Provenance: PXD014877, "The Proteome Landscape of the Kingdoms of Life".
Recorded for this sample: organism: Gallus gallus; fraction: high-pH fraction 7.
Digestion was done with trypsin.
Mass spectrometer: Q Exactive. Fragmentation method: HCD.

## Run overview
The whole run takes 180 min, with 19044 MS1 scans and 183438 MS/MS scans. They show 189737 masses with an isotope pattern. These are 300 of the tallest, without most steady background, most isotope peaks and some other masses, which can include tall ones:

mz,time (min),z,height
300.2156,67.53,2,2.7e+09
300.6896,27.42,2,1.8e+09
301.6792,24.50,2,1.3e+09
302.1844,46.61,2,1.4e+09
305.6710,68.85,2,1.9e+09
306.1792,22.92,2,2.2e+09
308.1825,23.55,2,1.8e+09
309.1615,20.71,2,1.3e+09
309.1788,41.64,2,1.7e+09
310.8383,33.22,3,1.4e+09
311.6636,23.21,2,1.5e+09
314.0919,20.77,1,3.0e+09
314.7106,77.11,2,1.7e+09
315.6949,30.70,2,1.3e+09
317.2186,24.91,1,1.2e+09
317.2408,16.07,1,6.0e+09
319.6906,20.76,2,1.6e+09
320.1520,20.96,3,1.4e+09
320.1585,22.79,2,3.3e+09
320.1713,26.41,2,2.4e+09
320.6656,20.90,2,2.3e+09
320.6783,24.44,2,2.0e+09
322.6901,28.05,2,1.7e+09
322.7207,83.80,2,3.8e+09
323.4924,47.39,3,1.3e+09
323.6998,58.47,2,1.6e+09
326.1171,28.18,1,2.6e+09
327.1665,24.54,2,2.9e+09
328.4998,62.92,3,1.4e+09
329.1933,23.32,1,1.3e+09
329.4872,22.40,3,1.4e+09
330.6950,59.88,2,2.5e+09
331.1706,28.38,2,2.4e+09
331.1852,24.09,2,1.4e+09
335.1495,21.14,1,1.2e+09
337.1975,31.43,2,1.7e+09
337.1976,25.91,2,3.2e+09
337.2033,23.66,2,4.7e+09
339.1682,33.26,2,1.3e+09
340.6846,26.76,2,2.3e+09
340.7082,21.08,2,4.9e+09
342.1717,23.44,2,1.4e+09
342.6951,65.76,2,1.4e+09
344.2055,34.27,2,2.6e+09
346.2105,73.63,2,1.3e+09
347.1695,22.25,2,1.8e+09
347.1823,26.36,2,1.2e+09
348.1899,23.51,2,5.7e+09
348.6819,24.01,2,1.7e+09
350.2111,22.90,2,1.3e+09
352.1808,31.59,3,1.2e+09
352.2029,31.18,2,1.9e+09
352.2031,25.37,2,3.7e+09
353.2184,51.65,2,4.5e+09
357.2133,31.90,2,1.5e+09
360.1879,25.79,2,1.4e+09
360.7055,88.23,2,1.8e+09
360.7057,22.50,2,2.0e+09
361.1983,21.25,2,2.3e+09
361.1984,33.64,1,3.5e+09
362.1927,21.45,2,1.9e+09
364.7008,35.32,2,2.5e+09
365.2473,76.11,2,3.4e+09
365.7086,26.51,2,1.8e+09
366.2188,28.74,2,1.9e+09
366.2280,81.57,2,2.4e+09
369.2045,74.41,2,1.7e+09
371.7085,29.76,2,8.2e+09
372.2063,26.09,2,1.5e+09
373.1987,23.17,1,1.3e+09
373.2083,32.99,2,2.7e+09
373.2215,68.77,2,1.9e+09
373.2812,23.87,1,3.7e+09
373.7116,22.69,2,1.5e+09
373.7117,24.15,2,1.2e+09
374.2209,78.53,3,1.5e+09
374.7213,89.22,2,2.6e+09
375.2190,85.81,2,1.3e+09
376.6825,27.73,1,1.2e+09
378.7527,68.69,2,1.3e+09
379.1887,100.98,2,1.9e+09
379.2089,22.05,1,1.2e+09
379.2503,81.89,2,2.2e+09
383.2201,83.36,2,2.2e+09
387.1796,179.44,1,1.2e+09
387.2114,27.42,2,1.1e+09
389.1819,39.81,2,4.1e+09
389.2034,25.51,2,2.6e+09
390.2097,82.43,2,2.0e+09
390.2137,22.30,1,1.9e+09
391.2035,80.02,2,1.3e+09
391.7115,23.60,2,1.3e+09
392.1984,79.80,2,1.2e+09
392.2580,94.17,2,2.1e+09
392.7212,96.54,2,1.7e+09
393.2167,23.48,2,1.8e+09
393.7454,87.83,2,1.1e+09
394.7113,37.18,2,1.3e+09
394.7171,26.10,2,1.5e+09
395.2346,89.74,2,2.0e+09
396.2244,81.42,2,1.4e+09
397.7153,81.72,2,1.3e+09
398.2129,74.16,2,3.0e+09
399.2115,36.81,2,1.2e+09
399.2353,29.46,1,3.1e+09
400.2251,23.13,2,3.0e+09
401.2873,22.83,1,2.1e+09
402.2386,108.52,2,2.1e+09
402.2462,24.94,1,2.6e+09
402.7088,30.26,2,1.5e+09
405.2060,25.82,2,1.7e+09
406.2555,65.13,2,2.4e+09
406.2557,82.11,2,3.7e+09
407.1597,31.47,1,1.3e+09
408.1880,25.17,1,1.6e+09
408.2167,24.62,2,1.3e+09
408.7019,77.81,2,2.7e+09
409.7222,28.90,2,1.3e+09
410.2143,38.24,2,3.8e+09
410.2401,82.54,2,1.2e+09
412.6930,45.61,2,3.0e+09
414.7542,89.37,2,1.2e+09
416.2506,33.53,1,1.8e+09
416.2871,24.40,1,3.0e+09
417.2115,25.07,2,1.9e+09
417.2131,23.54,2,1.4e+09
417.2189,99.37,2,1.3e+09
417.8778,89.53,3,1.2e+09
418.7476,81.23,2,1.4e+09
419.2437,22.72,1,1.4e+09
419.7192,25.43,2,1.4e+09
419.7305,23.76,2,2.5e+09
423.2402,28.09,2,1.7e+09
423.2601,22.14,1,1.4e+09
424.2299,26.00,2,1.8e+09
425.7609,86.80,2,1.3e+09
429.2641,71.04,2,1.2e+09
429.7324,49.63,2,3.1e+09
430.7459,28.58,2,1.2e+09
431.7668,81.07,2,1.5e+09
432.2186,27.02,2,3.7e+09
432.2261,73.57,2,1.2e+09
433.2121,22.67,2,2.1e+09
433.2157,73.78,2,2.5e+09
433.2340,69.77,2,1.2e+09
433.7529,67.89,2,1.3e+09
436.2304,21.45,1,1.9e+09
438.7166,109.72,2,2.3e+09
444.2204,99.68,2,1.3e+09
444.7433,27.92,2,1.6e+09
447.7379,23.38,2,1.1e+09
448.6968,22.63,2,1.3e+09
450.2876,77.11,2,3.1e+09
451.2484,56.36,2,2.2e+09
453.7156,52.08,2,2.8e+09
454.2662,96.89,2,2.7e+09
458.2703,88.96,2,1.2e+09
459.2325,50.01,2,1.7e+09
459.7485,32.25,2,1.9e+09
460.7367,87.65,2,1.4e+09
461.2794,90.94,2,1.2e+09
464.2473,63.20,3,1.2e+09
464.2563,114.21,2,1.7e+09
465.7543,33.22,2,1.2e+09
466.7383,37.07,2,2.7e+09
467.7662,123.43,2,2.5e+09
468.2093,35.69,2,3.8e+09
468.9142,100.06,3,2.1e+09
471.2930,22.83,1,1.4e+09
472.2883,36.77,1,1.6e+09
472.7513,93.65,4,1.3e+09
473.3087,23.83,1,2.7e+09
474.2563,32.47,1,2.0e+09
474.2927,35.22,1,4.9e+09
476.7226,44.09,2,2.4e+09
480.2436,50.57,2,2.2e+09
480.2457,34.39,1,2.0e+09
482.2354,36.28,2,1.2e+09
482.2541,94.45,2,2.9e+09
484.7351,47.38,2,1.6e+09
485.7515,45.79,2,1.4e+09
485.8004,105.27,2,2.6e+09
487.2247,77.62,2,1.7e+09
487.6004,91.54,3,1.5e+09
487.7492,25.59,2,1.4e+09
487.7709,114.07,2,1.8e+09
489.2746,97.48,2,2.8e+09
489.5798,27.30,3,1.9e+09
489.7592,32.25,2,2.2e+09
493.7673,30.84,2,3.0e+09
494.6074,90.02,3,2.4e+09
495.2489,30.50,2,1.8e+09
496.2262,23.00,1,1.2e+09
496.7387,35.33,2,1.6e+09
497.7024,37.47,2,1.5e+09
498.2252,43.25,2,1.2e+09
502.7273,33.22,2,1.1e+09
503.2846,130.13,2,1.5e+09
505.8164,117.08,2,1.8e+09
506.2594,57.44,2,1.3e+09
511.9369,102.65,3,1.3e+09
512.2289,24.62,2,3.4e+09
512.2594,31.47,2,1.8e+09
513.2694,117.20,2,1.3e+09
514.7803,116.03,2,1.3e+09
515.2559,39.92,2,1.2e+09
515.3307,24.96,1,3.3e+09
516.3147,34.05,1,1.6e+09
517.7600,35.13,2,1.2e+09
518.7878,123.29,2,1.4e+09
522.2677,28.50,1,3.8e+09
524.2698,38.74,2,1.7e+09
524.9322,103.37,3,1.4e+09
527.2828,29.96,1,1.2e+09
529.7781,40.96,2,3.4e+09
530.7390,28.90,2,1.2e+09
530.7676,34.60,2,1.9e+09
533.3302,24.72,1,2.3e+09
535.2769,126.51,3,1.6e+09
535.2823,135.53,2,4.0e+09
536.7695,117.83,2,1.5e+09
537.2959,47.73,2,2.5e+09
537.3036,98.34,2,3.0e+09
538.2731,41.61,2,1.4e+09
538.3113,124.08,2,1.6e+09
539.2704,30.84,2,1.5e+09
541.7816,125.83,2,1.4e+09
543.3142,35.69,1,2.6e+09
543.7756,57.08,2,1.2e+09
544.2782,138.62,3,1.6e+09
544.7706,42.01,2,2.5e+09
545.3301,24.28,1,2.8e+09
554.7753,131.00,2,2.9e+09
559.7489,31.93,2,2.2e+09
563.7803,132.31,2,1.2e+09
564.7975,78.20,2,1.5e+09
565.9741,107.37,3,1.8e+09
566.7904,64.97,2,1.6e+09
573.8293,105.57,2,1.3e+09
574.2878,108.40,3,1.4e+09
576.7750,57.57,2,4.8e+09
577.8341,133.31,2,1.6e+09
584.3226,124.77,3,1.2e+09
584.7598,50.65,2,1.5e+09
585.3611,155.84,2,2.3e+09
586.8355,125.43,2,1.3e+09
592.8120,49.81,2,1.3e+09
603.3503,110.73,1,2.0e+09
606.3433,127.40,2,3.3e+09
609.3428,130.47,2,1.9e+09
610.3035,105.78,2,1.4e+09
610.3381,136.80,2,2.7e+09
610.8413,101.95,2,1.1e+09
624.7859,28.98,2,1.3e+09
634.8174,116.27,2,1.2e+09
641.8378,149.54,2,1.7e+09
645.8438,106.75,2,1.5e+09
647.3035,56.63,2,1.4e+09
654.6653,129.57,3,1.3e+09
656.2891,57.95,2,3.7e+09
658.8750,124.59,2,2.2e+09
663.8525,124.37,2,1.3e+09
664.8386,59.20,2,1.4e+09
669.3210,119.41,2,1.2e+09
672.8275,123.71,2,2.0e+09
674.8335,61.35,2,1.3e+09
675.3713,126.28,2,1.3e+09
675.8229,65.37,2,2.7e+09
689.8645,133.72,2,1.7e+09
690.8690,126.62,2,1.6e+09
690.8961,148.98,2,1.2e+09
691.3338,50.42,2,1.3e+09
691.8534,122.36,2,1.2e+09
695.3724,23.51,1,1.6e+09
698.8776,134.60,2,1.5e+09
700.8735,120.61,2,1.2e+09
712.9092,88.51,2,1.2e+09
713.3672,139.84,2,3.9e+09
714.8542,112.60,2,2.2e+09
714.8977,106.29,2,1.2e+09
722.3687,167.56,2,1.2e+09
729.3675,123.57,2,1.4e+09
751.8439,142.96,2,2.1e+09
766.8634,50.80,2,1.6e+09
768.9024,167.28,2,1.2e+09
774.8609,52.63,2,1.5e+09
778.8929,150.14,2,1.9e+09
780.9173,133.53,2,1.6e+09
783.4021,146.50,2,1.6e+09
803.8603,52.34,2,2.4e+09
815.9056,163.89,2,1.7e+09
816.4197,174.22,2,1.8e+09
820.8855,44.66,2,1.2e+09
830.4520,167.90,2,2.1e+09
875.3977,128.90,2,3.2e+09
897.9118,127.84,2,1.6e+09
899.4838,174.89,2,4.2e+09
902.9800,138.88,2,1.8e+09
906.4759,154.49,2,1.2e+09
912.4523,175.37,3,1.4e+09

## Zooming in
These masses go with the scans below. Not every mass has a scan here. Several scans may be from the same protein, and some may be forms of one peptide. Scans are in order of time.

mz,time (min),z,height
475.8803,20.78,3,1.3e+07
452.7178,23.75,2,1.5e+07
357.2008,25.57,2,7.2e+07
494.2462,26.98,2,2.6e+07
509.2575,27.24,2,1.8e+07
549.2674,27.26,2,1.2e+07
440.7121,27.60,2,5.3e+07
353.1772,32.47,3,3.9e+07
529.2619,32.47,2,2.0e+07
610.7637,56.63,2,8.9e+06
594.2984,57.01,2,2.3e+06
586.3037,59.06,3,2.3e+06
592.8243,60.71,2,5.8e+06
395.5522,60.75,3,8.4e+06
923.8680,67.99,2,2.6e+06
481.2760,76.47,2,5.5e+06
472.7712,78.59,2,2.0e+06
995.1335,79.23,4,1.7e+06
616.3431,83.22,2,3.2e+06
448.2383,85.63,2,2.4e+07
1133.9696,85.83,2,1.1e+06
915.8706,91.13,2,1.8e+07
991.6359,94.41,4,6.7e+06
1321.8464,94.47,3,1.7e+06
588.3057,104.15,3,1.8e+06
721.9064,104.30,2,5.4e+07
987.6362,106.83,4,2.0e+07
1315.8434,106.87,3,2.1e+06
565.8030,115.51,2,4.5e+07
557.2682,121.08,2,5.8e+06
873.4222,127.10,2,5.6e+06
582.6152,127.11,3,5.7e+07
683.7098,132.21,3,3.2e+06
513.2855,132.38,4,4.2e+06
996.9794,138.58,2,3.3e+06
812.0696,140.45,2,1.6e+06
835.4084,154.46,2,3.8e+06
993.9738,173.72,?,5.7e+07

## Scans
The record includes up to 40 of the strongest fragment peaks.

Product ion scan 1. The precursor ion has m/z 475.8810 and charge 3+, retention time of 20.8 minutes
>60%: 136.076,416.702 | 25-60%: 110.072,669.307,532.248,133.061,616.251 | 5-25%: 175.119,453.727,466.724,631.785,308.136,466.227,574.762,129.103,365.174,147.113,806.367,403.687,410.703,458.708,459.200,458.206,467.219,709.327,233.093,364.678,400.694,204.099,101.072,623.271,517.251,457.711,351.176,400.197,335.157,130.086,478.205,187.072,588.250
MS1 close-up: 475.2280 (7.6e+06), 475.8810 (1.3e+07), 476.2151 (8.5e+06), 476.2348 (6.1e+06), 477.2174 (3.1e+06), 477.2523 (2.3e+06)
Interpretation: YNDVQHHGEGGGR [0.99]
Source protein: ATP-dependent RNA helicase DDX42 (DDX42, Q5F485)
Peaks accounted for: y(1) 175.119; y(6) 532.248; y(7) 669.307; y(7)++ 335.157; y(8) 806.367; y(8)++ 403.687; y(10)++ 517.251; y(11)++ 574.762; y(12)++ 631.785; y(9)-H2O++ 458.708; y(9)-NH3++ 459.200; y(12)-NH3++ 623.271; int GE 187.072; immonium Q 101.072; immonium H 110.072; immonium Y 136.076

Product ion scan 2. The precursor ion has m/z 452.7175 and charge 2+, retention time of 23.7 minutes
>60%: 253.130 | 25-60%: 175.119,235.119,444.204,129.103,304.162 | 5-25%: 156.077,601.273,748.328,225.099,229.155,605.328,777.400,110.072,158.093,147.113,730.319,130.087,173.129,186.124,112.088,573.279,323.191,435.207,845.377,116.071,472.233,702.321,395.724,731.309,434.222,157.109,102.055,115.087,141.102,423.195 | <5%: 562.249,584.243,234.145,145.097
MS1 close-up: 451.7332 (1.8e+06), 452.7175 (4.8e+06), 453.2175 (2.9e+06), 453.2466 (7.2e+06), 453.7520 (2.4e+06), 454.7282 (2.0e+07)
Interpretation: none found

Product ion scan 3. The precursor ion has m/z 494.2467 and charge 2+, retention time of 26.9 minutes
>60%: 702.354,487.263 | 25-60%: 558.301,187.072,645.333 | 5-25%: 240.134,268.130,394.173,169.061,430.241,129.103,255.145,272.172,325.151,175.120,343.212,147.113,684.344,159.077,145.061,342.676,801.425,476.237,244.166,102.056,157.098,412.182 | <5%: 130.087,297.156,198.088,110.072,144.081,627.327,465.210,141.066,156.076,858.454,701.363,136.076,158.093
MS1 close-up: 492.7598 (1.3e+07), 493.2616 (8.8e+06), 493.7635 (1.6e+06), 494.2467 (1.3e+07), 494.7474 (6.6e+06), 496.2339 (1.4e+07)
Interpretation: EGVGSAGSAPR [0.99]
Source protein: ATP-dependent RNA helicase DDX42 (DDX42, Q5F485)
Peaks accounted for: y(1) 175.120; y(2) 272.172; y(3) 343.212; y(4) 430.241; y(5) 487.263; y(6) 558.301; y(7) 645.333; y(8) 702.354; y(9) 801.425; y(10) 858.454; b(2) 187.072; y(1)-NH3 158.093; y(2)-NH3 255.145; y(7)-H2O 627.327; y(8)-H2O 684.344; y(8)-H2O++ 342.676; b(2)-H2O 169.061; b(3)-H2O 268.130; b(4)-H2O 325.151; b(5)-H2O 412.182; a(1) 102.056; a(2) 159.077; int GV-CO 129.103; int GS 145.061; int GV 157.098

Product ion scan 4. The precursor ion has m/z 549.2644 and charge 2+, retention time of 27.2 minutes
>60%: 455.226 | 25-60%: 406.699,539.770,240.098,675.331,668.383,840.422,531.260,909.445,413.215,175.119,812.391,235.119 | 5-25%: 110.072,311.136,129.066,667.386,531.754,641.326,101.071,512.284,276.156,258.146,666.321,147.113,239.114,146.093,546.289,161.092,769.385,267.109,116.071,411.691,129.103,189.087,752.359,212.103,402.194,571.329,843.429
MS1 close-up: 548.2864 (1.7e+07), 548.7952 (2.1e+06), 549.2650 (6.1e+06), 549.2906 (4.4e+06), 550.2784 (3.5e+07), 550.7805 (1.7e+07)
Interpretation: EQAQEVHEK [0.99]
Source protein: Triosephosphate isomerase A (tpi1a, Q1MTI4, Danio rerio)
Peaks accounted for: y(1) 147.113; y(2) 276.156; y(3) 413.215; y(4) 512.284; y(5) 641.326; y(6) 769.385; y(7) 840.422; b(7)++ 411.691; y(1)-H2O 129.103; y(2)-H2O 258.146; y(6)-NH3 752.359; b(2)-H2O 240.098; b(3)-H2O 311.136; immonium Q 101.071; immonium H 110.072

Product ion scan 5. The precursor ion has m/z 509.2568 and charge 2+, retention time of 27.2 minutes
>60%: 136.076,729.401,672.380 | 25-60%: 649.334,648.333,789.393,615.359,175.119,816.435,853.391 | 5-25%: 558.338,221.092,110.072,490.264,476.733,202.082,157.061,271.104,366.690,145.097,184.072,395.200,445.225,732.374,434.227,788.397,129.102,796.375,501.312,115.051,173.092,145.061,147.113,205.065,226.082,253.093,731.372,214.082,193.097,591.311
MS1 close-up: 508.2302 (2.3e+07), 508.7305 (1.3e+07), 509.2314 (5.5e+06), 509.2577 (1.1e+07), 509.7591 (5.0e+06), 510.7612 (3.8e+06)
Interpretation: GGSSGGGGGGIVR [0.99]
Source protein: ATP-dependent RNA helicase DDX42 (DDX42, Q5F485)
Peaks accounted for: y(1) 175.119; y(5) 501.312; y(6) 558.338; y(7) 615.359; y(8) 672.380; y(9) 729.401; y(10) 816.435; b(2) 115.051; b(3) 202.082; b(3)-H2O 184.072; b(4)-H2O 271.104

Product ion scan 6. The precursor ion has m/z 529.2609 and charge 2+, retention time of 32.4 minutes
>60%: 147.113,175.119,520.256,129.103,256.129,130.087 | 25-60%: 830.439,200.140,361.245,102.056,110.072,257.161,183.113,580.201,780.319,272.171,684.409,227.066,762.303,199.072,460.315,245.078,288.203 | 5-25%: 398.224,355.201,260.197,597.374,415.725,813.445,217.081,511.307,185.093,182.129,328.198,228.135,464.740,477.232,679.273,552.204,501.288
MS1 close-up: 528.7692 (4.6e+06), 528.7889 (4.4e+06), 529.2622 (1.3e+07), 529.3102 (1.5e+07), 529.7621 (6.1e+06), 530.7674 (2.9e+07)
Interpretation: EDESHVTLK [0.99]
Source protein: CH033 (A0A8V0Z8C1)
Peaks accounted for: y(1) 147.113; y(2) 260.197; y(3) 361.245; y(4) 460.315; y(5) 597.374; y(6) 684.409; y(7) 813.445; y(8)++ 464.740; b(2) 245.078; y(1)-H2O 129.103; y(1)-NH3 130.087; y(7)-H2O++ 398.224; b(2)-H2O 227.066; b(5)-H2O 580.201; b(6)-H2O 679.273; b(7)-H2O 780.319; a(1) 102.056; a(2) 217.081; prec-H2O++ 520.256; immonium H 110.072

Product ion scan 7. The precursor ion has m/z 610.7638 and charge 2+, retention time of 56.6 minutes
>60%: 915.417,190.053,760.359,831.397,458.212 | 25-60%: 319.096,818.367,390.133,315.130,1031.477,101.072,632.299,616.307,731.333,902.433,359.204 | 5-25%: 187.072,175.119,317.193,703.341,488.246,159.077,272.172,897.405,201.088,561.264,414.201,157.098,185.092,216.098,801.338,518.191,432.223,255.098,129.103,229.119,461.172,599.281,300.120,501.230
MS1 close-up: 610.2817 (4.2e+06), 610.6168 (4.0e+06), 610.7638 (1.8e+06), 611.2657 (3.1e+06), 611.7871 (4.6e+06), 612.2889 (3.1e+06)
Interpretation: (ac)-M(ox)EAAGAAEDAAR [0.99]
Source protein: Solute carrier family 35 member F2 (SLC35F2, E1C0P8)
Peaks accounted for: y(1) 175.119; y(3) 317.193; y(4) 432.223; y(5) 561.264; y(6) 632.299; y(7) 703.341; y(8) 760.359; y(9) 831.397; y(10) 902.433; y(11) 1031.477; b(1) 190.053; b(2) 319.096; b(3) 390.133; b(4) 461.172; b(5) 518.191; b(2)-CH4SO 255.098; int DA-CO 159.077; int DA 187.072; int EA 201.088

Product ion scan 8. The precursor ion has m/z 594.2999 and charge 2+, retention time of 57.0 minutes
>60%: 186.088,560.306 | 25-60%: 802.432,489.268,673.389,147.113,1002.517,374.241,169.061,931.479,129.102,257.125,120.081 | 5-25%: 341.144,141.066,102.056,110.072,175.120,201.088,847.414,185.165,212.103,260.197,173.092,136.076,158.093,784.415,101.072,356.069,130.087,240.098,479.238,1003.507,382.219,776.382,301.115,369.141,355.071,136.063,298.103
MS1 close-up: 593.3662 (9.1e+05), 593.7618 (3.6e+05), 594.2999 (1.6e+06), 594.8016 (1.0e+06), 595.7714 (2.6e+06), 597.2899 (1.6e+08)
Interpretation: ANAEELAN(deam)NLK [0.90]; else ANAEELANN(deam)LK [0.10]
Source protein: ATP-dependent RNA helicase DDX42 (DDX42, Q5F485)
Peaks accounted for, assuming the first: y(1) 147.113; y(2) 260.197; y(3) 374.241; y(4) 489.268; y(5) 560.306; y(6) 673.389; y(7) 802.432; y(8) 931.479; y(9) 1002.517; b(2) 186.088; b(3) 257.125; y(1)-H2O 129.102; y(1)-NH3 130.087; y(7)-H2O 784.415; b(2)-NH3 169.061; b(3)-NH3 240.098; b(4)-NH3 369.141; a(2) 158.093; int AE-CO 173.092; int AE 201.088; int AN(deam)N 301.115; immonium E 102.056

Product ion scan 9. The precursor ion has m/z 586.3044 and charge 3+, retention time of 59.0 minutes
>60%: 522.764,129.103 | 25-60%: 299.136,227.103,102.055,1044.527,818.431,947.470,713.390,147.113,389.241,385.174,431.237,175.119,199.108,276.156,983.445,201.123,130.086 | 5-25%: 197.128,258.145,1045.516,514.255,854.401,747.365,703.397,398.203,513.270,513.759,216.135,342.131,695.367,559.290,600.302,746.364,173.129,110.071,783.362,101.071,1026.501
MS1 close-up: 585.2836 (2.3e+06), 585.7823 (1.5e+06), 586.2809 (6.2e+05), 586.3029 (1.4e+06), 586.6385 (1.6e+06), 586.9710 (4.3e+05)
Interpretation: ISKPESAPEDNTVIEK [0.99]
Source protein: CH033 (A0A8V0Z8C1)
Peaks accounted for: y(1) 147.113; y(2) 276.156; y(3) 389.241; y(6) 703.397; y(7) 818.431; y(8) 947.470; y(9) 1044.527; y(9)++ 522.764; b(2) 201.123; b(7) 713.390; y(1)-H2O 129.103; y(1)-NH3 130.086; y(2)-H2O 258.145; y(9)-H2O 1026.501; y(9)-H2O++ 513.759; y(9)-NH3++ 514.255; b(7)-H2O 695.367; a(2) 173.129; int PE-CO 199.108; int SK 216.135; int PE 227.103; int PED 342.131; int PESA 385.174; immonium E 102.055

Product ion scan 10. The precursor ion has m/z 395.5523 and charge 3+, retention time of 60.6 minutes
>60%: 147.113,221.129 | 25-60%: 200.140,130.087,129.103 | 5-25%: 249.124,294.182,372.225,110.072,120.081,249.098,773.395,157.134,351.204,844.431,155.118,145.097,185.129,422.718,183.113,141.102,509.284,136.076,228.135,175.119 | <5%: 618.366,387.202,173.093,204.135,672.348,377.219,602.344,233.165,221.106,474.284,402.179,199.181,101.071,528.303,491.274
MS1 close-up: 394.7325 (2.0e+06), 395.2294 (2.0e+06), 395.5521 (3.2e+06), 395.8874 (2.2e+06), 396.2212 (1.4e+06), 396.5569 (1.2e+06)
Interpretation: NIIATYHPAGK [0.99]
Source protein: Protein phosphatase 1 regulatory inhibitor subunit 2 (PPP1R2, A0A8V0YUF9)
Peaks accounted for: y(1) 147.113; y(2) 204.135; y(4) 372.225; y(5) 509.284; y(6) 672.348; y(7) 773.395; y(7)++ 387.202; y(8) 844.431; y(8)++ 422.718; b(2) 228.135; y(1)-H2O 129.103; y(1)-NH3 130.087; a(2) 200.140; int AT-CO 145.097; int IA-CO 157.134; int AT 173.093; int IA 185.129; int TYH 402.179; immonium H 110.072; immonium Y 136.076

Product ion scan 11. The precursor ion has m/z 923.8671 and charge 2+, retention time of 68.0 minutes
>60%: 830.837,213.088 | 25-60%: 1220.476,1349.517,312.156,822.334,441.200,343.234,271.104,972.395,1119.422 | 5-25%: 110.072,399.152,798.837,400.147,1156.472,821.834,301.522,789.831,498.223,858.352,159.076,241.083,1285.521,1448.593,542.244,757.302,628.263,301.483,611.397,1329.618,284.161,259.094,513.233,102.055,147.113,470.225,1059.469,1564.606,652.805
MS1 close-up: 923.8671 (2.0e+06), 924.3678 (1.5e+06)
Interpretation: DAPDVETM(ox)NTEDIEHD [0.99]
Source protein: Protein phosphatase 1 regulatory inhibitor subunit 2 (PPP1R2, A0A8V0YUF9)
Peaks accounted for: y(2) 271.104; y(3) 400.147; y(4) 513.233; y(5) 628.263; y(6) 757.302; y(7) 858.352; y(8) 972.395; y(9) 1119.422; y(10) 1220.476; y(11) 1349.517; y(12) 1448.593; y(14)++ 830.837; b(4) 399.152; b(5) 498.223; y(10)-CH4SO 1156.472; y(11)-CH4SO 1285.521; y(14)-CH4SO++ 798.837; y(14)-H2O++ 821.834; y(14)-NH3++ 822.334; a(2) 159.076; a(5) 470.225; int PD 213.088; int PDV 312.156; int PDVE 441.200; int PDVET 542.244; immonium E 102.055; immonium H 110.072

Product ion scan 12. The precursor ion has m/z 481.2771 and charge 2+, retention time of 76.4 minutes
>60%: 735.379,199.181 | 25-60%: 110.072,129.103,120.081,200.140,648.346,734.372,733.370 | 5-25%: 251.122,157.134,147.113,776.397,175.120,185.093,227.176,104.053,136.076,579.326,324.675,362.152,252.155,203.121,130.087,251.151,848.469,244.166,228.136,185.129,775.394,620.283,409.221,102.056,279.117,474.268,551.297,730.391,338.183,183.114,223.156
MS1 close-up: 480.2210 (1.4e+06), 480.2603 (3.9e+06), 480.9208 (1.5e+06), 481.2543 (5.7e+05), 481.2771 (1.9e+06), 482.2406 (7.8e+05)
Interpretation: LISPNVYR [0.99]
Source protein: Prostaglandin E synthase 2 (PTGES2, A0A8V1AFG6)
Peaks accounted for: y(1) 175.120; y(2) 338.183; y(4) 551.297; y(5) 648.346; y(5)++ 324.675; y(6) 735.379; y(7) 848.469; b(2) 227.176; a(2) 199.181; immonium Y 136.076

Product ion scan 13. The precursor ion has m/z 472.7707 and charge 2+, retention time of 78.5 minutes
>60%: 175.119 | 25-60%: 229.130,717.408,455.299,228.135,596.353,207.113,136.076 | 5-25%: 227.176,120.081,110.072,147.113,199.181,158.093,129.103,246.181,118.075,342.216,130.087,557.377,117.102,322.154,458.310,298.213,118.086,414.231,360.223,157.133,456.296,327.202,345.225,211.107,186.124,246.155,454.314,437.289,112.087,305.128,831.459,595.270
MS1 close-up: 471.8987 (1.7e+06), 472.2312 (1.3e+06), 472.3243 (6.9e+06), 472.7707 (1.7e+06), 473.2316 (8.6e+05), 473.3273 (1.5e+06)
Interpretation: VQC(cam)VLLGR [0.90]
Source protein: L-fucose kinase (FUK, A0A8V0ZU17)
Peaks accounted for: y(1) 175.119; y(3) 345.225; y(4) 458.310; y(5) 557.377; y(6) 717.408; b(2) 228.135; y(1)-NH3 158.093; b(2)-NH3 211.107; immonium R-NH3 112.087

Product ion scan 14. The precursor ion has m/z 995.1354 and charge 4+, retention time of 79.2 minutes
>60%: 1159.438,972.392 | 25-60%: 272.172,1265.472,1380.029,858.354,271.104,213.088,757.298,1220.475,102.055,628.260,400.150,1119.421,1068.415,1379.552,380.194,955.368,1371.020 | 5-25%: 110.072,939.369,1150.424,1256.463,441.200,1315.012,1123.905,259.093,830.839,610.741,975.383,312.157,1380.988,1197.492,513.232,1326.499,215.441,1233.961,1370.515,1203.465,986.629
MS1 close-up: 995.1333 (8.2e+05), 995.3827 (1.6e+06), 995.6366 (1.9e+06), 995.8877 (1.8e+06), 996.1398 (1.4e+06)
Against scan 11, the neutral mass is about 2130.79 Da heavier. Recurring here: that scan's y(4), y(5), y(6), y(7), y(8), y(9), y(10) and y(14)++.
Interpretation: ELHGEDEEEEEEDEEM(ox)RDAPDVETM(ox)NTEDIEHD [0.99]
Source protein: Protein phosphatase 1 regulatory inhibitor subunit 2 (PPP1R2, A0A8V0YUF9)
Peaks accounted for: y(2) 271.104; y(3) 400.150; y(4) 513.232; y(5) 628.260; y(6) 757.298; y(7) 858.354; y(8) 972.392; y(9) 1119.421; y(10) 1220.475; y(10)++ 610.741; y(14)++ 830.839; b(3) 380.194; b(8) 939.369; b(9) 1068.415; b(11) 1326.499; b(18)++ 1123.905; b(19)++ 1159.438; b(21)++ 1265.472; b(22)++ 1315.012; y(8)-NH3 955.368; b(19)-H2O++ 1150.424; b(21)-H2O++ 1256.463; b(23)-H2O++ 1370.515; b(23)-NH3++ 1371.020; a(1) 102.055; int PD 213.088; int EE 259.093; int PDV 312.157; int PDVE 441.200; immonium H 110.072

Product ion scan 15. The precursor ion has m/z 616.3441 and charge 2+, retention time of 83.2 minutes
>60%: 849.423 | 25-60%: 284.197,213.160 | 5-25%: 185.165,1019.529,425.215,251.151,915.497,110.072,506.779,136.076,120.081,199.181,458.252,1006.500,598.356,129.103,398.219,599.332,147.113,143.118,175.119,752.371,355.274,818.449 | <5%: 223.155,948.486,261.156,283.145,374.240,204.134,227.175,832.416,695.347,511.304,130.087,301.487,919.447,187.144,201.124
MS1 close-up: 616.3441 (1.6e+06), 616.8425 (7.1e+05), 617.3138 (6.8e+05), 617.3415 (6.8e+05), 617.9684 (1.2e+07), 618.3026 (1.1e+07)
Interpretation: VIAVPGSQAYAR [0.95]
Source protein: L-fucose kinase (FUK, A0A8V0ZU17)
Peaks accounted for: y(1) 175.119; y(6) 695.347; y(7) 752.371; y(8) 849.423; y(8)++ 425.215; y(9) 948.486; y(10) 1019.529; b(2) 213.160; b(3) 284.197; a(2) 185.165; immonium Y 136.076

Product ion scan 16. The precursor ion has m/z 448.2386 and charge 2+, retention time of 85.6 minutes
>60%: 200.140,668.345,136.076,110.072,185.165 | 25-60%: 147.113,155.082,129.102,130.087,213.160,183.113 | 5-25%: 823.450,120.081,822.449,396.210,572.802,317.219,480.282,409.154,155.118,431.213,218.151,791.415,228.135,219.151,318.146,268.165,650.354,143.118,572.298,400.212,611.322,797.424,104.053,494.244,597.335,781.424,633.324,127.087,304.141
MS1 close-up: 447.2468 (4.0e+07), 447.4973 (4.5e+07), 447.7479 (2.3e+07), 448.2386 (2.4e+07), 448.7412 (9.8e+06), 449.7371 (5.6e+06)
Interpretation: NLGM(ox)FGIK [0.99]
Source protein: Dihydrolipoyllysine-residue acetyltransferase component of pyruvate dehydrogenase complex, mitochondrial (DLAT, P10515, Homo sapiens)
Peaks accounted for: y(1) 147.113; y(3) 317.219; y(5) 611.322; y(6) 668.345; y(7) 781.424; b(2) 228.135; y(1)-H2O 129.102; y(1)-NH3 130.087; a(2) 200.140; int LGM(ox) 318.146; int GM(ox)FG 409.154; immonium M 104.053; immonium F 120.081

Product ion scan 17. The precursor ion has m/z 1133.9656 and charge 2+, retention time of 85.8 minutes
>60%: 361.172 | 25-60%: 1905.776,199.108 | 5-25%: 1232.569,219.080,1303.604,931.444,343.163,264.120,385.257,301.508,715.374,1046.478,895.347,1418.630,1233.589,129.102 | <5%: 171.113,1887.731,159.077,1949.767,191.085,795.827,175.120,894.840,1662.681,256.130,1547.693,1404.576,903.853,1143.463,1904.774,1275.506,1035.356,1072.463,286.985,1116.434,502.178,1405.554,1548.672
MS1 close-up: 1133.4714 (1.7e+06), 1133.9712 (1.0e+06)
Interpretation: SMVGDDDEDAVSDSESNEPLR [0.99]
Source protein: Protein phosphatase 1 regulatory inhibitor subunit 2 (PPP1R2, A0A8V0YUF9)
Peaks accounted for: y(1) 175.120; y(3) 385.257; y(6) 715.374; y(8) 931.444; y(9) 1046.478; y(11) 1232.569; y(12) 1303.604; y(13) 1418.630; y(14) 1547.693; y(15) 1662.681; y(18) 1949.767; b(2) 219.080; b(10) 1035.356; b(11)-H2O 1116.434; a(2) 191.085

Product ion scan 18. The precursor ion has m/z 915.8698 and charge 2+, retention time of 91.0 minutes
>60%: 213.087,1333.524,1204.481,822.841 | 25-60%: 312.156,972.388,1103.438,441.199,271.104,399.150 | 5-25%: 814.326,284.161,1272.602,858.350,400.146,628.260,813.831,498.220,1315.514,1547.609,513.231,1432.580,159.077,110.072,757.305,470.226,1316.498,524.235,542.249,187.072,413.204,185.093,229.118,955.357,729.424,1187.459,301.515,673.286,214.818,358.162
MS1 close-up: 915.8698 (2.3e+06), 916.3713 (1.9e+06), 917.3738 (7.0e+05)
Against scan 11, this peptide measures about 15.99 Da lighter. The peaks in common include scan 11's b(5), y(2), y(3), y(4), y(5), y(6), y(7) and y(8). Moved by the same mass, divided by the ion's charge: that scan's y(9) to 1103.438, y(10) to 1204.481, y(11) to 1333.524, y(12) to 1432.580, y(14)++ to 822.841.
Interpretation: DAPDVETMNTEDIEHD [0.99]
Source protein: Protein phosphatase 1 regulatory inhibitor subunit 2 (PPP1R2, A0A8V0YUF9)
Peaks accounted for: y(2) 271.104; y(3) 400.146; y(4) 513.231; y(5) 628.260; y(6) 757.305; y(7) 858.350; y(8) 972.388; y(9) 1103.438; y(10) 1204.481; y(11) 1333.524; y(12) 1432.580; y(13) 1547.609; y(14)++ 822.841; b(2) 187.072; b(4) 399.150; b(5) 498.220; y(8)-NH3 955.357; y(10)-NH3 1187.459; y(11)-H2O 1315.514; y(11)-NH3 1316.498; y(14)-H2O++ 813.831; y(14)-NH3++ 814.326; a(2) 159.077; a(5) 470.226; int PD-CO 185.093; int PD 213.087; int VE 229.118; int PDV 312.156; int EDI 358.162; int PDVE 441.199; int PDVET 542.249; int PDVETM 673.286; immonium H 110.072

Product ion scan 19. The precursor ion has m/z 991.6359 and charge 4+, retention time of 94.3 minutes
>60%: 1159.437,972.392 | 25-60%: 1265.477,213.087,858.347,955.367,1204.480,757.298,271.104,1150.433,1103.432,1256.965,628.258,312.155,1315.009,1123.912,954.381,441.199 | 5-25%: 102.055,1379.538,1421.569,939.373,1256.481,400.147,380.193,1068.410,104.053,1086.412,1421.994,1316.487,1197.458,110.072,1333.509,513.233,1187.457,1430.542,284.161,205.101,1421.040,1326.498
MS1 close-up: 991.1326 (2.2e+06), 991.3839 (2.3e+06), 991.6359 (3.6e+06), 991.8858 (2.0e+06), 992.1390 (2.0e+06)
Interpretation: ELHGEDEEEEEEDEEM(ox)RDAPDVETMNTEDIEHD selected as M+2 [0.99]
Source protein: Protein phosphatase 1 regulatory inhibitor subunit 2 (PPP1R2, A0A8V0YUF9)
Peaks accounted for: y(2) 271.104; y(3) 400.147; y(4) 513.233; y(5) 628.258; y(6) 757.298; y(7) 858.347; y(8) 972.392; y(9) 1103.432; y(10) 1204.480; y(11) 1333.509; b(3) 380.193; b(8) 939.373; b(9) 1068.410; b(10) 1197.458; b(11) 1326.498; b(18)++ 1123.912; b(19)++ 1159.437; b(21)++ 1265.477; b(22)++ 1315.009; b(23)++ 1379.538; b(29)+++ 1150.433; y(8)-H2O 954.381; y(8)-NH3 955.367; y(9)-NH3 1086.412; y(10)-NH3 1187.457; y(11)-NH3 1316.487; b(21)-H2O++ 1256.481; b(21)-NH3++ 1256.965; b(24)-H2O++ 1421.040; a(1) 102.055; int PD 213.087; int PDV 312.155; int PDVE 441.199; immonium M 104.053; immonium H 110.072

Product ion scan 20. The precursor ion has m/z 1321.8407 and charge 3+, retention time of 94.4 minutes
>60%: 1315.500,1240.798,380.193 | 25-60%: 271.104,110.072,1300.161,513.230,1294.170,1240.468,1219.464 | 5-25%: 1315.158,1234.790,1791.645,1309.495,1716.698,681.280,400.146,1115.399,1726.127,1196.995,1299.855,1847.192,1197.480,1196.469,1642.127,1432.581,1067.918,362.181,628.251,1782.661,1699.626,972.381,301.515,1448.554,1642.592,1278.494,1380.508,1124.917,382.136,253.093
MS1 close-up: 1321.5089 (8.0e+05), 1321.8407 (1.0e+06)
Interpretation: ELHGEDEEEEEEDEEM(ox)RDAPDVETMNTEDIEHD selected as M+2 [0.70]; else ELHGEDEEEEEEDEEMRDAPDVETM(ox)NTEDIEHD selected as M+2 [0.15]
Source protein: Protein phosphatase 1 regulatory inhibitor subunit 2 (PPP1R2, A0A8V0YUF9)
Peaks accounted for, assuming the first: y(2) 271.104; y(3) 400.146; y(4) 513.230; y(5) 628.251; y(8) 972.381; y(12) 1432.581; y(20)++ 1196.469; y(30)++ 1791.645; y(31)+++ 1240.468; b(3) 380.193; b(6) 681.280; b(14) 1699.626; y(2)-H2O 253.093; y(3)-H2O 382.136; y(22)-H2O++ 1309.495; y(30)-H2O++ 1782.661; b(3)-H2O 362.181; b(18)-NH3++ 1115.399; prec-H2O+++ 1315.158; prec-NH3+++ 1315.500; immonium H 110.072; y(31)+++ 13C 1240.798

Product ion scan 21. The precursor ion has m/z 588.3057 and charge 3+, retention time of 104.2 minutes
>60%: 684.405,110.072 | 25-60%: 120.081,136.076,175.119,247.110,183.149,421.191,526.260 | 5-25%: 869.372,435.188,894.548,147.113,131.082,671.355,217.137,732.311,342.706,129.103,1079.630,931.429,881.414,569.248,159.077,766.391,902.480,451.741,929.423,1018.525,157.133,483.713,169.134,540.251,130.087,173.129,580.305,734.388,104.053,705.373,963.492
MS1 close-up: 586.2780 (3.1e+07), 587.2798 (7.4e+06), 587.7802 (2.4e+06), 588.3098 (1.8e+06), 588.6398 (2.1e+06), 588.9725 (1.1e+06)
Interpretation: (+26)-YGAHNYHPLPVALER [0.85]
Source protein: Ornithine aminotransferase (OAT, Q5ZJ29)
Peaks accounted for: y(1) 175.119; y(6) 684.405; y(6)++ 342.706; y(8) 894.548; b(2) 247.110; b(5) 569.248; b(6) 732.311; b(7) 869.372; b(7)++ 435.188; b(8)++ 483.713; immonium H 110.072; immonium Y 136.076

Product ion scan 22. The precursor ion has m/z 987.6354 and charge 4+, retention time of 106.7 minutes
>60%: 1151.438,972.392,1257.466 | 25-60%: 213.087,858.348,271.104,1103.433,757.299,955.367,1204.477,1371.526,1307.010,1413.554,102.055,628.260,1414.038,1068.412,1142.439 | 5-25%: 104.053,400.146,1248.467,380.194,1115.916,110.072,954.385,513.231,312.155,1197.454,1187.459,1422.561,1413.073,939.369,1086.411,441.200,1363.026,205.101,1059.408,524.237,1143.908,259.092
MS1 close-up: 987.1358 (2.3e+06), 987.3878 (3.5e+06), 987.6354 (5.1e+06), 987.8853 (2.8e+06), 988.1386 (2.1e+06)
Interpretation: ELHGEDEEEEEEDEEMRDAPDVETMNTEDIEHD selected as M+2 [0.99]
Source protein: Protein phosphatase 1 regulatory inhibitor subunit 2 (PPP1R2, A0A8V0YUF9)
Peaks accounted for: y(2) 271.104; y(3) 400.146; y(4) 513.231; y(5) 628.260; y(6) 757.299; y(7) 858.348; y(8) 972.392; y(9) 1103.433; y(10) 1204.477; b(3) 380.194; b(8) 939.369; b(9) 1068.412; b(10) 1197.454; b(18)++ 1115.916; b(19)++ 1151.438; b(21)++ 1257.466; b(22)++ 1307.010; b(23)++ 1371.526; y(8)-H2O 954.385; y(8)-NH3 955.367; y(9)-NH3 1086.411; y(10)-NH3 1187.459; b(21)-H2O++ 1248.467; b(23)-NH3++ 1363.026; a(1) 102.055; int PD 213.087; int EE 259.092; int PDV 312.155; int PDVE 441.200; immonium M 104.053; immonium H 110.072

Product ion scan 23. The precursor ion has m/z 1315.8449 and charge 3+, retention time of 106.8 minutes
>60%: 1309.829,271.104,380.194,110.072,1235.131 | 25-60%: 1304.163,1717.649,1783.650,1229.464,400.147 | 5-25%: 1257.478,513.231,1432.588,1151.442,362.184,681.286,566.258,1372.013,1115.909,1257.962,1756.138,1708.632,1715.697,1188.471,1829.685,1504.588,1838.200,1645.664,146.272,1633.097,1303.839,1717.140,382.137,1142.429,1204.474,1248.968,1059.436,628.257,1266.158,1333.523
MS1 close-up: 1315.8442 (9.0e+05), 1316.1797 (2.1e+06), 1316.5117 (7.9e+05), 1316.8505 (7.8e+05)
Compared with scan 14, the neutral mass is about 32.00 Da lighter. The peaks in common include that scan's b(3), y(2), y(3), y(4) and y(5).
Interpretation: ELHGEDEEEEEEDEEMRDAPDVETMNTEDIEHD [0.90]
Source protein: Protein phosphatase 1 regulatory inhibitor subunit 2 (PPP1R2, A0A8V0YUF9)
Peaks accounted for: y(2) 271.104; y(3) 400.147; y(4) 513.231; y(5) 628.257; y(10) 1204.474; y(11) 1333.523; y(12) 1432.588; y(15) 1715.697; y(18)++ 1059.436; y(20)++ 1188.471; y(27)++ 1633.097; y(30)++ 1783.650; y(31)+++ 1235.131; b(3) 380.194; b(5) 566.258; b(6) 681.286; b(18)++ 1115.909; b(19)++ 1151.442; b(21)++ 1257.478; b(29)++ 1717.140; b(31)++ 1838.200; y(3)-H2O 382.137; b(3)-H2O 362.184; b(19)-H2O++ 1142.429; b(21)-NH3++ 1248.968; b(29)-NH3++ 1708.632; b(31)-NH3++ 1829.685; prec-H2O+++ 1309.829; immonium H 110.072; b(29)++ 13C 1717.649

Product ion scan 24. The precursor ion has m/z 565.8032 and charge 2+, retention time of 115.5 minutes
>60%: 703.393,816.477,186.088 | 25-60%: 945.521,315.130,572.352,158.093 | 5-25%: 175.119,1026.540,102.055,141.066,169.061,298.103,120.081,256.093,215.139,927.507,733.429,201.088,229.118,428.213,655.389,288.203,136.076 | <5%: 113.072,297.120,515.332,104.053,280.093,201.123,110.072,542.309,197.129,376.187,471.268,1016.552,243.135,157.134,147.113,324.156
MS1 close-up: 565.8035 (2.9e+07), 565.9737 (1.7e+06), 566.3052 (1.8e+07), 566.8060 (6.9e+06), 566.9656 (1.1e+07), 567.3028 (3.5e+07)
Interpretation: NAEIMGNILR [0.99]
Source protein: Ornithine aminotransferase (OAT, Q5ZJ29)
Peaks accounted for: y(1) 175.119; y(2) 288.203; y(4) 515.332; y(5) 572.352; y(6) 703.393; y(7) 816.477; y(8) 945.521; y(9) 1016.552; b(2) 186.088; b(3) 315.130; b(4) 428.213; y(8)-H2O 927.507; b(2)-NH3 169.061; b(3)-H2O 297.120; b(3)-NH3 298.103; a(2) 158.093; int AE 201.088; int EI-CO 215.139; int EI 243.135; immonium E 102.055; immonium M 104.053
Likely co-fragmented peptide: VEFVLAGAAPR (2+, m/z 565.32): b(2) 229.118; b(3) 376.187; y(5) 471.268; y(6) 542.309; y(7) 655.389

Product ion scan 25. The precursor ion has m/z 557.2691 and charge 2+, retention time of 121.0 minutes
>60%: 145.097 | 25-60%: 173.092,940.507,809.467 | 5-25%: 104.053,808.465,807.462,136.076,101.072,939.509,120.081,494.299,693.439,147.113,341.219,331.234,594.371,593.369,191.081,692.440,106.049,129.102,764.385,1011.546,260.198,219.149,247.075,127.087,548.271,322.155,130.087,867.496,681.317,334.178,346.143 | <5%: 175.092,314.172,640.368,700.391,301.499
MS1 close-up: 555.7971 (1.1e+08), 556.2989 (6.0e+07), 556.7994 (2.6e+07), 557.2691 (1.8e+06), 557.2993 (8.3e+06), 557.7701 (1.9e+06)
Interpretation: YWLM(ox)LDEK [0.90]
Source protein: Prostaglandin E synthase 2 (PTGES2, A0A8V1AFG6)
Peaks accounted for: y(1) 147.113; y(6) 764.385; y(1)-H2O 129.102; y(1)-NH3 130.087; y(6)-CH4SO 700.391; a(2) 322.155; prec-H2O++ 548.271; immonium M 104.053; immonium Y 136.076

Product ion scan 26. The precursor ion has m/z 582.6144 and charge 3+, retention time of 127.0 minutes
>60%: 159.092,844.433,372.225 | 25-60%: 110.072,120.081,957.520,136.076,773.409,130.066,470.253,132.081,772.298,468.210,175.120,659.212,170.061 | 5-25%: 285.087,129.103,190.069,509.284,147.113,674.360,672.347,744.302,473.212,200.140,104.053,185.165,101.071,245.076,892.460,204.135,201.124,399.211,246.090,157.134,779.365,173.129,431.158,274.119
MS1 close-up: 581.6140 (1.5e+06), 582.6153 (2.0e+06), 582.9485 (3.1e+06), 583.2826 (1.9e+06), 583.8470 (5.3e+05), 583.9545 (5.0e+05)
Relative to scan 10, the neutral mass is about 561.19 Da heavier. The peaks in common include scan 10's y(1), y(2), y(4), y(5), y(6) and y(8).
Interpretation: WDEMNIIATYHPAGK [0.99]
Source protein: Protein phosphatase 1 regulatory inhibitor subunit 2 (PPP1R2, A0A8V0YUF9)
Peaks accounted for: y(1) 147.113; y(2) 204.135; y(4) 372.225; y(5) 509.284; y(6) 672.347; y(8) 844.433; y(9) 957.520; b(3) 431.158; y(1)-H2O 129.103; y(9)-H2O++ 470.253; b(5)-NH3 659.212; b(6)-NH3 772.298; a(2) 274.119; int DE 245.076; int MN 246.090; int ATYH 473.212; immonium M 104.053; immonium H 110.072; immonium Y 136.076; immonium W 159.092

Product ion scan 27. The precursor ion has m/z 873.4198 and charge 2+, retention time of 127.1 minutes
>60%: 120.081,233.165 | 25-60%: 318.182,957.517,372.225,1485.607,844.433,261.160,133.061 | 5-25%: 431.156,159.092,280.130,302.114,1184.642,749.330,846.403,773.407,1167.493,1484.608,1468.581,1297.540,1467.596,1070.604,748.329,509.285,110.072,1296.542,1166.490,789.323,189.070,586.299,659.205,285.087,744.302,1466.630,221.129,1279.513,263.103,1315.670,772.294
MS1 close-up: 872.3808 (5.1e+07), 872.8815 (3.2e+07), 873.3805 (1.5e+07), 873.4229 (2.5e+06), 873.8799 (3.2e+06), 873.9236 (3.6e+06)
The same neutral mass as scan 26, at another charge and at about the same time. Recurring here: scan 26's b(3), y(4), y(5), y(8) and y(9).
Interpretation: WDEMNIIATYHPAGK [0.99]
Source protein: Protein phosphatase 1 regulatory inhibitor subunit 2 (PPP1R2, A0A8V0YUF9)
Peaks accounted for: y(4) 372.225; y(5) 509.285; y(7) 773.407; y(8) 844.433; y(9) 957.517; y(10) 1070.604; y(11) 1184.642; y(12) 1315.670; b(2) 302.114; b(3) 431.156; b(6) 789.323; b(5)-NH3 659.205; b(6)-NH3 772.294; immonium H 110.072; immonium W 159.092

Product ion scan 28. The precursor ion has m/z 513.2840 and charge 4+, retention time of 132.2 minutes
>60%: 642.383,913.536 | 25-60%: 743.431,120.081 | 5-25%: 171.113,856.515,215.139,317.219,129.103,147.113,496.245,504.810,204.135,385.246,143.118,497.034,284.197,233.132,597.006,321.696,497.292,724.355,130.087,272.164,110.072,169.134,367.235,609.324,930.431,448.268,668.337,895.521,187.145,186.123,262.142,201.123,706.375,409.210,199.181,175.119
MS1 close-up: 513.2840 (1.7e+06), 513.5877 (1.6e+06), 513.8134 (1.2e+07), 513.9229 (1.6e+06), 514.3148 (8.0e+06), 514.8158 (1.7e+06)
Interpretation: M(ox)LAVDHENVRPDIILLGK selected as M+1 [0.60]
Source protein: Ornithine aminotransferase (OAT, Q5ZJ29), if the peptide is right
Peaks accounted for: y(1) 147.113; y(2) 204.135; y(3) 317.219; y(16)+++ 597.006; y(1)-H2O 129.103; y(1)-NH3 130.087; y(2)-H2O 186.123; y(13)-H2O++ 743.431; b(4)-CH4SO 367.235; a(2) 233.132; prec-CH4SO++++ 497.034; int LAV 284.197; immonium H 110.072

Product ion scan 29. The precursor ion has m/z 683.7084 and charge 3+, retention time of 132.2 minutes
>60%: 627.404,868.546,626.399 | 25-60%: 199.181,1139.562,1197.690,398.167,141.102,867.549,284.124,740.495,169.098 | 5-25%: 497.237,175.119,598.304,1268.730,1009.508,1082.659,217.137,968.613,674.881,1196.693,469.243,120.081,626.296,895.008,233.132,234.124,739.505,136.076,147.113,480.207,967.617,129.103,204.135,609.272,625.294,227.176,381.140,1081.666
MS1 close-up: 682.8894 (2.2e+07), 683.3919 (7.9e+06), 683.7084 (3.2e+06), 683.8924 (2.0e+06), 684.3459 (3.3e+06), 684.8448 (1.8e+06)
Interpretation: M(ox)LAVDHENVRPDIILLGK [0.60]
Source protein: Ornithine aminotransferase (OAT, Q5ZJ29), if the peptide is right
Peaks accounted for: y(1) 147.113; y(2) 204.135; y(8) 868.546; y(16)++ 895.008; y(1)-H2O 129.103; a(2) 233.132

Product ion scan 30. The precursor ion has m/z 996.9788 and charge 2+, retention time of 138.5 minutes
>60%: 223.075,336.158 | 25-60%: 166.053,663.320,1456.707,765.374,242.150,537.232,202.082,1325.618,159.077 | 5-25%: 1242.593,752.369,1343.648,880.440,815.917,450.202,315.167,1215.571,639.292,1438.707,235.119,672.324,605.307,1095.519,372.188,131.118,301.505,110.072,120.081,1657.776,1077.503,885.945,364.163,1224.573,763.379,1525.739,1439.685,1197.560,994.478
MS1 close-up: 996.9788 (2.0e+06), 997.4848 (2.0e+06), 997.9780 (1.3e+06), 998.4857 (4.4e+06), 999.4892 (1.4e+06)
Interpretation: LQPHEFQGGTFTISNLGM(ox) [0.99]
Source protein: Dihydrolipoyllysine-residue acetyltransferase component of pyruvate dehydrogenase complex, mitochondrial (DLAT, P10515, Homo sapiens)
Peaks accounted for: y(1) 166.053; y(2) 223.075; y(3) 336.158; y(4) 450.202; y(5) 537.232; b(2) 242.150; b(5) 605.307; b(6) 752.369; b(7) 880.440; b(9) 994.478; b(10) 1095.519; b(11) 1242.593; b(12) 1343.648; b(12)++ 672.324; b(13) 1456.707; b(15) 1657.776; b(16)++ 885.945; y(2)-CH4SO 159.077; b(10)-H2O 1077.503; b(11)-H2O 1224.573; b(12)-H2O 1325.618; b(12)-H2O++ 663.320; b(13)-H2O 1438.707; b(13)-NH3 1439.685; b(14)-H2O 1525.739; b(14)-H2O++ 763.379; int SN 202.082; int PH 235.119; int ISN 315.167; int PHE 364.163; int SNLG 372.188; int PHEFQ 639.292; immonium H 110.072; immonium F 120.081

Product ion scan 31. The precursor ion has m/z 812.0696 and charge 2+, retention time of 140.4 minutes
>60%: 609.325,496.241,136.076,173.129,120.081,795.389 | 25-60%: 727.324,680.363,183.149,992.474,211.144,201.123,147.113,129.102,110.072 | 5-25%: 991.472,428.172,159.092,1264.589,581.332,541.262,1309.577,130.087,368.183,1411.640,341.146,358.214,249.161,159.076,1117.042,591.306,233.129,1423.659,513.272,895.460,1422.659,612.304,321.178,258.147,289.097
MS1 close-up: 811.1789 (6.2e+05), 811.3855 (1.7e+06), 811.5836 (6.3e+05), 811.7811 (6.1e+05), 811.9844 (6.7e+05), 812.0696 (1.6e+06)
Interpretation: no confident match

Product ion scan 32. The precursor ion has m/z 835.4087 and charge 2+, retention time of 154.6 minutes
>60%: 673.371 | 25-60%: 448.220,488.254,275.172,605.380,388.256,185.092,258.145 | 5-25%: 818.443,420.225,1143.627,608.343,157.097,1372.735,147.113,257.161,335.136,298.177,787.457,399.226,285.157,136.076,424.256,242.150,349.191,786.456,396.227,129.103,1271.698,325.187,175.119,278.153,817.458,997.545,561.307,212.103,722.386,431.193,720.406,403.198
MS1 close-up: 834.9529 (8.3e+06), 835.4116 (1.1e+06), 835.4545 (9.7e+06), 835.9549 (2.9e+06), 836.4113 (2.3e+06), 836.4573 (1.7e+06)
Interpretation: NSLEEIVSFYPPM(ox)K [0.60]
Source protein: Prostaglandin E synthase 2 (PTGES2, A0A8V1AFG6), if the peptide is right
Peaks accounted for: y(1) 147.113; y(4) 488.254; y(1)-H2O 129.103; y(4)-CH4SO 424.256; immonium Y 136.076
Likely co-fragmented peptide: SPLTQDQLIPNLAMK (2+, m/z 834.95): b(2) 185.092; y(2) 278.153; b(3) 298.177; y(3) 349.191; b(4) 399.226; y(6) 673.371; y(7) 786.456

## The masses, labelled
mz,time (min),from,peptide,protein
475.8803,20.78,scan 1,YNDVQHHGEGGGR,DDX42
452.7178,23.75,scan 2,unassigned,-
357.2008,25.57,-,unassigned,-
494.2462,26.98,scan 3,EGVGSAGSAPR,DDX42
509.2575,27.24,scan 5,GGSSGGGGGGIVR,DDX42
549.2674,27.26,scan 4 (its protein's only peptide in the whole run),EQAQEVHEK,tpi1a (rests on one peptide)
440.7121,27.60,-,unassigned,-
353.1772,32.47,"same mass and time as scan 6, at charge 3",EDESHVTLK,CH033 (A0A8V0Z8C1)
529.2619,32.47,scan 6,EDESHVTLK,CH033 (A0A8V0Z8C1)
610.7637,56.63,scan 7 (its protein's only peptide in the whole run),(ac)-M(ox)EAAGAAEDAAR,SLC35F2 (rests on one peptide)
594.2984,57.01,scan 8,ANAEELAN(deam)NLK (site uncertain),DDX42
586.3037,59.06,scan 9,ISKPESAPEDNTVIEK,CH033 (A0A8V0Z8C1)
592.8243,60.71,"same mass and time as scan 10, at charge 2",NIIATYHPAGK,PPP1R2
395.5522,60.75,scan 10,NIIATYHPAGK,PPP1R2
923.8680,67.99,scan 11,DAPDVETM(ox)NTEDIEHD,PPP1R2
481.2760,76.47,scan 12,LISPNVYR,PTGES2
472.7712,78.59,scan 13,VQC(cam)VLLGR,FUK
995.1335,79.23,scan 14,ELHGEDEEEEEEDEEM(ox)RDAPDVETM(ox)NTEDIEHD,PPP1R2
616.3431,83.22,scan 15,VIAVPGSQAYAR,FUK
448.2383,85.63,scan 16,NLGM(ox)FGIK,DLAT
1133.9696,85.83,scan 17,SMVGDDDEDAVSDSESNEPLR,PPP1R2
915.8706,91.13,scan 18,DAPDVETMNTEDIEHD,PPP1R2
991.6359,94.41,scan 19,ELHGEDEEEEEEDEEM(ox)RDAPDVETMNTEDIEHD selected as M+2,PPP1R2
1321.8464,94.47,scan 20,ELHGEDEEEEEEDEEM(ox)RDAPDVETMNTEDIEHD selected as M+2 (site uncertain),PPP1R2
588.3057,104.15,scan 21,(+26)-YGAHNYHPLPVALER,OAT
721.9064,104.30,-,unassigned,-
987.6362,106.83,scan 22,ELHGEDEEEEEEDEEMRDAPDVETMNTEDIEHD selected as M+2,PPP1R2
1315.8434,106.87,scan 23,ELHGEDEEEEEEDEEMRDAPDVETMNTEDIEHD,PPP1R2
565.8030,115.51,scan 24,NAEIMGNILR,OAT
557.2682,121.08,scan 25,YWLM(ox)LDEK,PTGES2
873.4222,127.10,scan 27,WDEMNIIATYHPAGK,PPP1R2
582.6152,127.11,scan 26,WDEMNIIATYHPAGK,PPP1R2
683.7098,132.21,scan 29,M(ox)LAVDHENVRPDIILLGK (uncertain),"OAT, if the peptide is right"
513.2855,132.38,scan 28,M(ox)LAVDHENVRPDIILLGK selected as M+1 (uncertain),"OAT, if the peptide is right"
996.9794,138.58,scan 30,LQPHEFQGGTFTISNLGM(ox),DLAT
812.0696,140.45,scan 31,unassigned,-
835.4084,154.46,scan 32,NSLEEIVSFYPPM(ox)K (uncertain),"PTGES2, if the peptide is right"
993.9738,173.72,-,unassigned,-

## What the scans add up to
- Scans 1, 3, 5 and 8: 4 peptides of ATP-dependent RNA helicase DDX42 (DDX42, Q5F485). These scans cover residues 509-519, 803-826 and 850-862 of its 944 residues.
- Scans 6 and 9: 2 peptides of CH033 (A0A8V0Z8C1). These scans cover residues 92-116 of its 310 residues.
- Scans 10, 11, 14, 17, 18, 19, 20, 22, 23, 26 and 27: 5 peptides of Protein phosphatase 1 regulatory inhibitor subunit 2 (PPP1R2, A0A8V0YUF9). These scans cover residues 59-73, 89-109 and 180-212 of its 212 residues.
- Scans 12 and 25: 2 peptides of Prostaglandin E synthase 2 (PTGES2, A0A8V1AFG6). These scans cover residues 184-191 and 220-227 of its 352 residues. Scan 32 may belong here too.
- Scans 13 and 15: 2 peptides of L-fucose kinase (FUK, A0A8V0ZU17). These scans cover residues 172-183 and 552-559 of its 1085 residues.
- Scans 16 and 30: 2 peptides of Dihydrolipoyllysine-residue acetyltransferase component of pyruvate dehydrogenase complex, mitochondrial (DLAT, P10515, Homo sapiens). These scans cover residues 553-574 of its 647 residues.
- Scans 21 and 24: 2 peptides of Ornithine aminotransferase (OAT, Q5ZJ29). These scans cover residues 50-64 and 348-357 of its 439 residues. Scans 28 and 29 may belong here too.